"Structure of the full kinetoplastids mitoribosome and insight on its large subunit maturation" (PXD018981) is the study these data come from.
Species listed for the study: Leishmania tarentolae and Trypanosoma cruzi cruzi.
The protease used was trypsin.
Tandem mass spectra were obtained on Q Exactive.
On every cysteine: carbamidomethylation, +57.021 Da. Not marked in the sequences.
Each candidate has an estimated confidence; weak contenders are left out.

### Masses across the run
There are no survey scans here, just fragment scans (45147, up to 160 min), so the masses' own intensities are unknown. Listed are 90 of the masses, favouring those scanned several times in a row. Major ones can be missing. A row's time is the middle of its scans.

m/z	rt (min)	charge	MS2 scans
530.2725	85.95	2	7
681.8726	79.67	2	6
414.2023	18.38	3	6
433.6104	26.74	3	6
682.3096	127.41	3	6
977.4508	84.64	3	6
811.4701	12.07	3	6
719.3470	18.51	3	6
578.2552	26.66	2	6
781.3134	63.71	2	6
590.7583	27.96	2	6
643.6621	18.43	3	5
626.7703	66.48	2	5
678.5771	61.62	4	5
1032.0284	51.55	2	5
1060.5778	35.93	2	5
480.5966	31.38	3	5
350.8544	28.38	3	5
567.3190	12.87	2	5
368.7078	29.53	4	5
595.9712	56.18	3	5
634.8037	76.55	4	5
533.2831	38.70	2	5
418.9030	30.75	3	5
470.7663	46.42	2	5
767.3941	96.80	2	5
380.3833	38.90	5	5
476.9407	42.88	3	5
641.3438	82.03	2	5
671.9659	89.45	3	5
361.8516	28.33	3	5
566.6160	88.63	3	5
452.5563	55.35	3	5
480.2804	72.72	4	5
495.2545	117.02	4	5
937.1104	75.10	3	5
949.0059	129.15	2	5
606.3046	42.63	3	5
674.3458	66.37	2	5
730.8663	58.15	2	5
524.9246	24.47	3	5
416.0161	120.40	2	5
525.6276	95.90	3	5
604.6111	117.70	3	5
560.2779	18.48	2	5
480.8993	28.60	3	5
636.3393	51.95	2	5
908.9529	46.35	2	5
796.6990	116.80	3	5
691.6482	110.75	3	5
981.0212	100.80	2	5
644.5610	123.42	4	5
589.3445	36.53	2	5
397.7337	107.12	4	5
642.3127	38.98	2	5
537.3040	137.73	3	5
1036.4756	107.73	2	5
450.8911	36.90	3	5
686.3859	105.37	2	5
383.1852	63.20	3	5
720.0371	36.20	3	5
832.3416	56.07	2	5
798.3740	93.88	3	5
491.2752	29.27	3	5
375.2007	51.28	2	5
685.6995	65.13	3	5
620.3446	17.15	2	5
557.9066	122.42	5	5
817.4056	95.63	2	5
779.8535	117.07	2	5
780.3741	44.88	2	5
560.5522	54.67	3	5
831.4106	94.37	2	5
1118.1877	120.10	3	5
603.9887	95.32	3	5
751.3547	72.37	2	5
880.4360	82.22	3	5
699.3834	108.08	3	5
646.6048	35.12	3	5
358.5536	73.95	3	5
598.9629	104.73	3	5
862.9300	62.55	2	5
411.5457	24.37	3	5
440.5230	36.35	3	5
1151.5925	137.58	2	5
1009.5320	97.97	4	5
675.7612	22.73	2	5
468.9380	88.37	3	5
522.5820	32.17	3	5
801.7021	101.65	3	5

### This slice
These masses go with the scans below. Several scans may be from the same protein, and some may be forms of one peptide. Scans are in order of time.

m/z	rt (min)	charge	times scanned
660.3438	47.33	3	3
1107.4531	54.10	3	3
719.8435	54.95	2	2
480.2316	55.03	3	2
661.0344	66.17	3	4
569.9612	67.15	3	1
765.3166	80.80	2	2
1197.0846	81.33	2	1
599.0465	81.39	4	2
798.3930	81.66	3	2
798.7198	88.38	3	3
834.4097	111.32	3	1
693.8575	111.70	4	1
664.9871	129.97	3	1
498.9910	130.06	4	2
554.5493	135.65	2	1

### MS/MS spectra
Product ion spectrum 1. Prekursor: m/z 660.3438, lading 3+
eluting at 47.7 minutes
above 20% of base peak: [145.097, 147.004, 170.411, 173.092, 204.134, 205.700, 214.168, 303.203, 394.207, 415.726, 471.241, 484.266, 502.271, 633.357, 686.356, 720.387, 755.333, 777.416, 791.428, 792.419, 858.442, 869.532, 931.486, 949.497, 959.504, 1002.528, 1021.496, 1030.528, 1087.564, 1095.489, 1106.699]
Peak labels: nothing assigned
Matches: no peptide assigned

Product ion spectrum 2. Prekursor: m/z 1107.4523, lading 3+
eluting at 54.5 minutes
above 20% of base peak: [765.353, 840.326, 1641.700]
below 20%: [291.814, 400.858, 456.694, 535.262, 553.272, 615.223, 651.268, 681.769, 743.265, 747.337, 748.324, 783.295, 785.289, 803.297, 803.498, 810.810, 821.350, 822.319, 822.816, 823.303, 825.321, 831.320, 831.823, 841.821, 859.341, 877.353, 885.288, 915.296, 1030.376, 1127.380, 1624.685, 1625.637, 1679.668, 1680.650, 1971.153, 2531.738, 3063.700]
Peak labels: nothing assigned
Matches: unassigned

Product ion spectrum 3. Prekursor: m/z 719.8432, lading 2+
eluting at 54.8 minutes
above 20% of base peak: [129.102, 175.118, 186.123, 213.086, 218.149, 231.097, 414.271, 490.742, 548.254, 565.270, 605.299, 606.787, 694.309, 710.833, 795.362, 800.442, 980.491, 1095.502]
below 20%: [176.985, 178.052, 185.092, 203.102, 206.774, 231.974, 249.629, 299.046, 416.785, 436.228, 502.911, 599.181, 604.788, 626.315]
Peak labels: y1 +R (175.118), y3 +FN (436.228), y4 +E (565.270), y5 +E (694.309), y6 +T (795.362), y8++ +GK (490.742), y9 +D (1095.502), y9++ (548.254), y10++ +L (604.788), b2 +ET (231.097), b2-H2O (213.086), b6-H2O (626.315), a2 (203.102), precursor-H2O++ (710.833), GK internal (186.123)
Matches:
1. ETLDGKTEEFNR: 0.99

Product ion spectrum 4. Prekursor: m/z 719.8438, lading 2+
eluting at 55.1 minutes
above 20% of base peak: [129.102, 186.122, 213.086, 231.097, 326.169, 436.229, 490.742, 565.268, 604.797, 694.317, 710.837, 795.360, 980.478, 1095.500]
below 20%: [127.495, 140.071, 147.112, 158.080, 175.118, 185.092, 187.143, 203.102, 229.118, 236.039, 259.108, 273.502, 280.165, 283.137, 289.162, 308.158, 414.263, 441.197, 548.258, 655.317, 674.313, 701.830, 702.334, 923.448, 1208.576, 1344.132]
The same precursor as scan 3 and at about the same time. The peaks in common include that scan's y3, y4, y5, y6, y8++, y9, y9++ and y10++.
Peak labels: y1 +R (175.118), y2 +N (289.162), y3 +F (436.229), y4 +E (565.268), y5 +E (694.317), y6 +T (795.360), y7 +K (923.448), y8 +G (980.478), y8++ (490.742), y9 +D (1095.500), y9++ (548.258), y10 +L (1208.576), y10++ (604.797), y11++ +T (655.317), b2 +ET (231.097), b2-H2O (213.086), b3-H2O (326.169), b4-H2O (441.197), a2 (203.102), precursor-H2O++ (710.837), GK internal (186.122), LD internal (229.118)
Matches:
1. ETLDGKTEEFNR: 0.99

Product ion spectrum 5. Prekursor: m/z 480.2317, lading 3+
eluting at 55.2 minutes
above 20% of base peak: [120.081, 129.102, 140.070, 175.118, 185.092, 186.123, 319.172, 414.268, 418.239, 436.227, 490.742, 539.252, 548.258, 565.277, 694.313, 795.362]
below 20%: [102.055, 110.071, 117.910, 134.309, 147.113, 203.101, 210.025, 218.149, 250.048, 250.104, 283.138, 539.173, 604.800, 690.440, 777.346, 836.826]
Same neutral mass as scan 4, at another charge and at about the same time. Recurring here: scan 4's y1, y3, y4, y5, y6, y8++, y9++ and y10++.
Peak labels: y1 +R (175.118), y3 +FN (436.227), y4 +E (565.277), y4++ (283.138), y5 +E (694.313), y6 +T (795.362), y8++ +GK (490.742), y9++ +D (548.258), y10++ +L (604.800), y6-H2O (777.346), y9-H2O++ (539.252), a1 (102.055), a2 (203.101), GK internal (186.123), immonium F (120.081)
Matches:
1. ETLDGKTEEFNR: 0.99

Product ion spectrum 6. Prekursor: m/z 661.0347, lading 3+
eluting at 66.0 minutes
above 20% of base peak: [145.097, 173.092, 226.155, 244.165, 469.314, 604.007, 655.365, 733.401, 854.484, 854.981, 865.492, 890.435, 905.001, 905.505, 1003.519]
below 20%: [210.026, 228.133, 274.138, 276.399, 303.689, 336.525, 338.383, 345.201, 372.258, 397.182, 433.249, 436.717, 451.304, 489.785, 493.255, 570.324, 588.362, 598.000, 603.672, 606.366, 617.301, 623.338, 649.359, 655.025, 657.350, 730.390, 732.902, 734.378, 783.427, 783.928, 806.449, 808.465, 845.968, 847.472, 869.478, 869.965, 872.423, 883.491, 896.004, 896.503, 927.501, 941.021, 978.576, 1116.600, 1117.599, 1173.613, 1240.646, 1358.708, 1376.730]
Peak labels: y2 +PK (244.165), y3 +K (372.258), y4 +P (469.314), y5 +H (606.366), y5++ (303.689), y7 +TT (808.465), y8 +G (865.492), y8++ (433.249), y9 +L (978.576), y9++ (489.785), y15++ (854.484), y16++ +T (905.001), y16+++ (603.672), b2 +TA (173.092), b3 +T (274.138), b8 (890.435), b9 +I (1003.519), b10 +L (1116.600), b11 +G (1173.613), b16++ (869.478), y2-H2O (226.155), y4-H2O (451.304), y8-H2O (847.472), y15-NH3++ (845.968), y16-H2O++ (896.004), y16-NH3++ (896.503), b8-H2O (872.423), b8-H2O++ (436.717), b9-H2O++ (493.255), b13-NH3 (1358.708), a2 (145.097), precursor-H2O+++ (655.025), precursor-NH3+++ (655.365), GTTH internal (397.182), PERFS internal (617.301), PERFSI internal (730.390), b10 iso1 (1117.599)
Matches:
1. TATPERFSILGTTHPKPK: 0.99

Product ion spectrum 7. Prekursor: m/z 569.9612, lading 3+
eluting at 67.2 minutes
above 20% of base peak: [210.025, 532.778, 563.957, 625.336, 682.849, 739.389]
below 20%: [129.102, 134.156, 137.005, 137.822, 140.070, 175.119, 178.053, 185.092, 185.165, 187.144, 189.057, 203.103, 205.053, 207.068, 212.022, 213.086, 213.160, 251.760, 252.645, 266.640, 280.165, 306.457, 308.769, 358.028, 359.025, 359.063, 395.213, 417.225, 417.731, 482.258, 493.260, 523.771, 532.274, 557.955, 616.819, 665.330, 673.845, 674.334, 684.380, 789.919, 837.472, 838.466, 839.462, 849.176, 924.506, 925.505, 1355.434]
Relative to scan 5, the neutral mass is about 269.19 Da heavier. The peaks in common include that scan's y1. Shifted by that mass, divided by the ion's charge: scan 5's y4++ to 417.731 (y6++ here), y8++ to 625.336 (y10++ here), y9++ to 682.849 (y11++ here), y10++ to 739.389 (y12++ here).
Peak labels: y1 +R (175.119), y6++ (417.731), y7++ +E (482.258), y8++ +T (532.778), y10++ +GK (625.336), y11++ +D (682.849), y12++ +L (739.389), y12+++ (493.260), y13++ +T (789.919), y8-H2O++ (523.771), y10-NH3++ (616.819), y11-H2O++ (673.845), y11-NH3++ (674.334), b2-H2O (213.086), a2 (203.103), precursor-H2O+++ (563.957)
Matches:
1. ETLDGKTEEFNRIR: 0.99

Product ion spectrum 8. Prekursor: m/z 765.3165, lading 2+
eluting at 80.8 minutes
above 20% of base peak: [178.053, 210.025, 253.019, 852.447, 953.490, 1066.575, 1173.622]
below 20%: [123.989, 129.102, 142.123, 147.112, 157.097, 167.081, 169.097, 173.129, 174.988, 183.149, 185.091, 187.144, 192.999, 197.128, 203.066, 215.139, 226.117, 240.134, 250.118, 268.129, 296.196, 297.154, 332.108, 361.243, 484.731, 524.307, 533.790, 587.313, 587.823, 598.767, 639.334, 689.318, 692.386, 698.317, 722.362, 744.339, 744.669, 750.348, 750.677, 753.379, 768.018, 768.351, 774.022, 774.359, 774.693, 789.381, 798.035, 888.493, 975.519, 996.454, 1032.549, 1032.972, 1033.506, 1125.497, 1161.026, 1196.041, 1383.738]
Peak labels: nothing assigned
Matches: unidentified

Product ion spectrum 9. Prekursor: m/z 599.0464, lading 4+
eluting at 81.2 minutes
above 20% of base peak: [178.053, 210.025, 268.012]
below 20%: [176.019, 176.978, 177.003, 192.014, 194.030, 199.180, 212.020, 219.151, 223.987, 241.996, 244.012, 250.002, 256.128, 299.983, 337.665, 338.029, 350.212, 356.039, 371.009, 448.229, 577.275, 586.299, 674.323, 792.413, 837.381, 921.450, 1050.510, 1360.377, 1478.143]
Peak labels: y3 +SWR (448.229), y4 +E (577.275), y5 +P (674.323), y5++ (337.665), y6 +Y (837.381), b3 +GPT (256.128)
Matches:
1. GPTVVTPLHHTNSSQYPESWR: 0.90

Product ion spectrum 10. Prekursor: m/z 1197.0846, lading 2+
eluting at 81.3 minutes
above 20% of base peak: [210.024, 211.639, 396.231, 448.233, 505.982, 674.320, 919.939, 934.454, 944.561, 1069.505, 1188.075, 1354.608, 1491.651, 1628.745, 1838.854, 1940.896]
Peak labels: y3 +SWR (448.233), y5 +PE (674.320), y11 (1354.608), y12 +H (1491.651), y13 +H (1628.745), y15 +PL (1838.854), y15++ (919.939), y18++ +VVT (1069.505), precursor-H2O++ (1188.075)
Matches:
1. GPTVVTPLHHTNSSQYPESWR: 0.90

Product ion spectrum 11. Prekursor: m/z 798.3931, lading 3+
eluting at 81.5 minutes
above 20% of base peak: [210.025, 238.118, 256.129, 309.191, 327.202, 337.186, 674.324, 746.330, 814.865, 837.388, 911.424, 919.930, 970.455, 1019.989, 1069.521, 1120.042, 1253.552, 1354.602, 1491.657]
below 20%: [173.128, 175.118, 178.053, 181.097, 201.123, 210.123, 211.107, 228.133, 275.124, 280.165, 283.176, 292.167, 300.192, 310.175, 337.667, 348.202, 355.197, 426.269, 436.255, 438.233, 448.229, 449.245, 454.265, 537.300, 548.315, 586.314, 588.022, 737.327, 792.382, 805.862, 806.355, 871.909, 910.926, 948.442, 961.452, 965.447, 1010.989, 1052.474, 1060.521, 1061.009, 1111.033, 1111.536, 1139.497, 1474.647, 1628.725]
Same neutral mass as scan 9, at another charge and at about the same time. Recurring here: scan 9's b3, y3, y5, y5++ and y6.
Peak labels: y1 +R (175.118), y3 +SW (448.229), y5 +PE (674.324), y5++ (337.667), y6 +Y (837.388), y7 +Q (965.447), y8 +S (1052.474), y10 +NS (1253.552), y11 +T (1354.602), y12 +H (1491.657), y12++ (746.330), y13 +H (1628.725), y13++ (814.865), y15++ +PL (919.930), y16++ +T (970.455), y17++ +V (1019.989), y18++ +V (1069.521), y19++ +T (1120.042), b3 +GPT (256.129), b4 +V (355.197), b5 +V (454.265), y12-H2O++ (737.327), y13-H2O++ (805.862), y13-NH3++ (806.355), y15-H2O++ (910.926), y15-NH3++ (911.424), y16-H2O++ (961.452), y17-H2O++ (1010.989), y18-H2O++ (1060.521), y18-NH3++ (1061.009), y19-H2O++ (1111.033), y19-NH3++ (1111.536), b3-H2O (238.118), b4-H2O (337.186), b5-H2O (436.255), b6-H2O (537.300), a3 (228.133), a4 (327.202), a5 (426.269), precursor-H2O+++ (792.382), TV-CO internal (173.128), TV internal (201.123), HH internal (275.124), TVV internal (300.192), PLH internal (348.202)
Matches:
1. GPTVVTPLHHTNSSQYPESWR: 0.99

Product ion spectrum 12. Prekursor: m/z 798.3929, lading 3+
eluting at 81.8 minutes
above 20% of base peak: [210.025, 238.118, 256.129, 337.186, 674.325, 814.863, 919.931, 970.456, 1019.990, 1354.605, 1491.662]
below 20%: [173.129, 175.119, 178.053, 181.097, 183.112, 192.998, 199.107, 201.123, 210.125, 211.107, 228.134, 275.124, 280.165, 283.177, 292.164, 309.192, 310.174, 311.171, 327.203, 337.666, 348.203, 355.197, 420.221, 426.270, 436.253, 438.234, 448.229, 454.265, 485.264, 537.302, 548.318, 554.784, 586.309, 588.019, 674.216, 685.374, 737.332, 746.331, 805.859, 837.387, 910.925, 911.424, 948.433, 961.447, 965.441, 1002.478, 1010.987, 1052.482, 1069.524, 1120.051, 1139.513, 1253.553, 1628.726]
Same neutral mass as scan 9, in a different charge state. Shared peaks include that scan's b3, y3, y5, y5++ and y6.
Peak labels: y1 +R (175.119), y3 +SW (448.229), y5 +PE (674.325), y5++ (337.666), y6 +Y (837.387), y7 +Q (965.441), y8 +S (1052.482), y9 +S (1139.513), y10 +N (1253.553), y11 +T (1354.605), y12 +H (1491.662), y12++ (746.331), y13 +H (1628.726), y13++ (814.863), y15++ +PL (919.931), y16++ +T (970.456), y17++ +V (1019.990), y18++ +V (1069.524), y19++ +T (1120.051), b3 +GPT (256.129), b4 +V (355.197), b5 +V (454.265), y12-H2O++ (737.332), y13-H2O++ (805.859), y15-H2O++ (910.925), y15-NH3++ (911.424), y16-H2O++ (961.447), y17-H2O++ (1010.987), b3-H2O (238.118), b4-H2O (337.186), b5-H2O (436.253), b6-H2O (537.302), a3 (228.134), a4 (327.203), a5 (426.270), TV-CO internal (173.129), PT-H2O internal (181.097), TV-H2O internal (183.112), PT internal (199.107), TV internal (201.123), HH internal (275.124), PLH internal (348.203), PLHH internal (485.264), PLHHT internal (586.309)
Matches:
1. GPTVVTPLHHTNSSQYPESWR: 0.99

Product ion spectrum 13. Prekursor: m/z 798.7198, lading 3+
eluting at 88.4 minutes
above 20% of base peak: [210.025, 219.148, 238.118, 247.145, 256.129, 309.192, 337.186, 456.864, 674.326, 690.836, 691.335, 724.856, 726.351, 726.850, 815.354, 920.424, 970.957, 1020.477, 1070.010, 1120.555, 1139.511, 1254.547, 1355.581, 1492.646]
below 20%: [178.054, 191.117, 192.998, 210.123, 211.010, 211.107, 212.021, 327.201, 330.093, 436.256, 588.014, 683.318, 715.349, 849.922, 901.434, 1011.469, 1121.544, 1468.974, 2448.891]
Against scan 11, the neutral mass is about 0.98 Da heavier. Shared peaks include that scan's b3 and y5. Shifted by that mass, divided by the ion's charge: scan 11's y10 to 1254.547, y11 to 1355.581, y12 to 1492.646, y13++ to 815.354, y15++ to 920.424.
Peak labels: y5 (674.326), y9 (1139.511), y10 +N[Deamidated] (1254.547), y11 +T (1355.581), y12 +H (1492.646), y13++ +H (815.354), y15++ +PL (920.424), y16++ +T (970.957), y17++ +V (1020.477), y18++ +V (1070.010), y19++ +T (1120.555), b3 +GPT (256.129), b14++ (715.349), y17-H2O++ (1011.469), b3-H2O (238.118), b4-H2O (337.186), b5-H2O (436.256)
Matches:
1. GPTVVTPLHHTN[Deamidated]SSQYPESWR: 0.99

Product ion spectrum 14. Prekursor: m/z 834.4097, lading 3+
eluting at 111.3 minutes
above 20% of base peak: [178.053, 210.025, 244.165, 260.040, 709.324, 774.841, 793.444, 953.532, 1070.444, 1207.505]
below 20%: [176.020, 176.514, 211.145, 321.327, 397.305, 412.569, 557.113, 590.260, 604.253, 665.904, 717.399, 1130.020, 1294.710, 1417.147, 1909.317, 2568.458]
Peak labels: y2 +PK (244.165), y9 (953.532), y12 +PLM (1294.710), b8 (1070.444), b9 +H (1207.505), b9++ (604.253), b11++ +PL (709.324), b12++ +M (774.841)
Matches:
1. DMHREWSQHPLMPVLGDVEPK: 0.90

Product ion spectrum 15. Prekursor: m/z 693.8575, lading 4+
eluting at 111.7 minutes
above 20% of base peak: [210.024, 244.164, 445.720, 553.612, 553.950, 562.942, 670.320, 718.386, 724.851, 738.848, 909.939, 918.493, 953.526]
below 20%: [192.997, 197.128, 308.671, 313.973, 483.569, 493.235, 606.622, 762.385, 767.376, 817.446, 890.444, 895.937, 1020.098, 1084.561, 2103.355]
Peak labels: y2 +PK (244.164), y9 (953.526), y10 +M (1084.561), b10++ (670.320), b11++ +H (738.848), b13+++ +PL (562.942), b14+++ +M (606.622)
Matches:
1. IRDMHREWSQHPLMPVLGDVEPK isolated at M+2: 0.60

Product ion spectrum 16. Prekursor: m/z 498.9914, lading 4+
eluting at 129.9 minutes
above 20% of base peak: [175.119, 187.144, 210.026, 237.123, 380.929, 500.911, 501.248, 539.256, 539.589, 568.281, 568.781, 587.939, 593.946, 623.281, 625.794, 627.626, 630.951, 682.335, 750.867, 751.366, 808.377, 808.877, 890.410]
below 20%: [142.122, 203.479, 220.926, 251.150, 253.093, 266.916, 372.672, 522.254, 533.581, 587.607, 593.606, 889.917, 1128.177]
Peak labels: y1 +R (175.119), y4 +WMM (623.281), y8++ (568.281), y9++ +D (625.794), y10++ +L (682.335), y11++ +H (750.867), y11+++ (500.911), y12++ +D (808.377), y12+++ (539.256), y13++ +Y (889.917), y13+++ (593.606), a2 (187.144), y11+++ iso1 (501.248), y12+++ iso1 (539.589), y8++ iso1 (568.781), y13+++ iso1 (593.946), y11++ iso1 (751.366)
Matches:
1. LTYDHLDQLRDWMMR: 0.99

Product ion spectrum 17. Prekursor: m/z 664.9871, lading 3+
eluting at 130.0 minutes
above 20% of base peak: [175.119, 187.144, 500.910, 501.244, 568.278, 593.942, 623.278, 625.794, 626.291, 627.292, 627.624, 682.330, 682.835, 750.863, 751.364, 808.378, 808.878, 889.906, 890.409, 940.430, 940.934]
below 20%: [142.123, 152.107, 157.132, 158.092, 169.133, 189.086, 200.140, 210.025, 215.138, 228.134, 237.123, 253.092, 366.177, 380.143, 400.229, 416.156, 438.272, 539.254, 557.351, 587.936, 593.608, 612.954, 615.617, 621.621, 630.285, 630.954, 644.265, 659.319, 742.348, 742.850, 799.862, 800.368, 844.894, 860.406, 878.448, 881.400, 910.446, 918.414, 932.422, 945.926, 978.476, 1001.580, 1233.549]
Same neutral mass as scan 16, in a different charge state and at about the same time. Shared peaks include scan 16's y8++, y9++, y10++, y11++, y12++, y12+++, y13++ and y13+++.
Peak labels: y1 +R (175.119), y4 +WMM (623.278), y8++ (568.278), y9++ +D (625.794), y10++ +L (682.330), y11++ +H (750.863), y12++ +D (808.378), y12+++ (539.254), y13++ +Y (889.906), y13+++ (593.608), y14++ +T (940.430), y14+++ (627.292), b2 +LT (215.138), b5 +YDH (630.285), y1-NH3 (158.092), y9-NH3 (1233.549), y11-NH3++ (742.348), y12-NH3++ (799.862), y13-NH3++ (881.400), a2 (187.144), DHL internal (366.177), TYD internal (380.143), YDH internal (416.156), y9++ iso1 (626.291), y14+++ iso1 (627.624), y10++ iso1 (682.835), y11-NH3++ iso1 (742.850), y11++ iso1 (751.364), y14++ iso1 (940.934)
Matches:
1. LTYDHLDQLRDWMMR: 0.99

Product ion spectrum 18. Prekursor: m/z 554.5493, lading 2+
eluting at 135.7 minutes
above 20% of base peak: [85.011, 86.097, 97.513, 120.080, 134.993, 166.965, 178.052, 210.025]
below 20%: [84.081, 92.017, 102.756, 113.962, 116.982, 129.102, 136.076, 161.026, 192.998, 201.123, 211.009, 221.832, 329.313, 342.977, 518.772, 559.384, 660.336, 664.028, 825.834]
Peak labels: nothing assigned
Matches: no peptide assigned

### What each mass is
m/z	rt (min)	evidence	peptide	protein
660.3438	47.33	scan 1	unlabelled	-
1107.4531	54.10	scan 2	unlabelled	-
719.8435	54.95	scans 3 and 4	ETLDGKTEEFNR	Uncharacterized protein (A0A7J6XWW2)
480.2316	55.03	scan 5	ETLDGKTEEFNR	Uncharacterized protein (A0A7J6XWW2)
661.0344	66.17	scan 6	TATPERFSILGTTHPKPK	Uncharacterized protein (A0A7J6XWW2)
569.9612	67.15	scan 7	ETLDGKTEEFNRIR	Uncharacterized protein (A0A7J6XWW2)
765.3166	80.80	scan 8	unlabelled	-
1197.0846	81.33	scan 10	GPTVVTPLHHTNSSQYPESWR	Uncharacterized protein (A0A7J6XWW2)
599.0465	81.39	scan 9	GPTVVTPLHHTNSSQYPESWR	Uncharacterized protein (A0A7J6XWW2)
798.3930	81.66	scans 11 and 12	GPTVVTPLHHTNSSQYPESWR	Uncharacterized protein (A0A7J6XWW2)
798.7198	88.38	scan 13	GPTVVTPLHHTN[Deamidated]SSQYPESWR	Uncharacterized protein (A0A7J6XWW2)
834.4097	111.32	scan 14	DMHREWSQHPLMPVLGDVEPK	Uncharacterized protein (A0A7J6XWW2)
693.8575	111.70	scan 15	IRDMHREWSQHPLMPVLGDVEPK isolated at M+2 (uncertain)	Uncharacterized protein (A0A7J6XWW2), if the peptide is right
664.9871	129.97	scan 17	LTYDHLDQLRDWMMR	Uncharacterized protein (A0A7J6XWW2)
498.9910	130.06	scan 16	LTYDHLDQLRDWMMR	Uncharacterized protein (A0A7J6XWW2)
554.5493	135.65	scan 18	unlabelled	-

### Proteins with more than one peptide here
- Scans 3, 4, 5, 6, 7, 9, 10, 11, 12, 13, 14, 16 and 17: 6 peptides of Uncharacterized protein (ECC02_008684, A0A7J6XWW2, Trypanosoma cruzi). These scans cover residues 59-76, 111-160 and 195-215 of its 222 residues. Scan 15 may belong here too.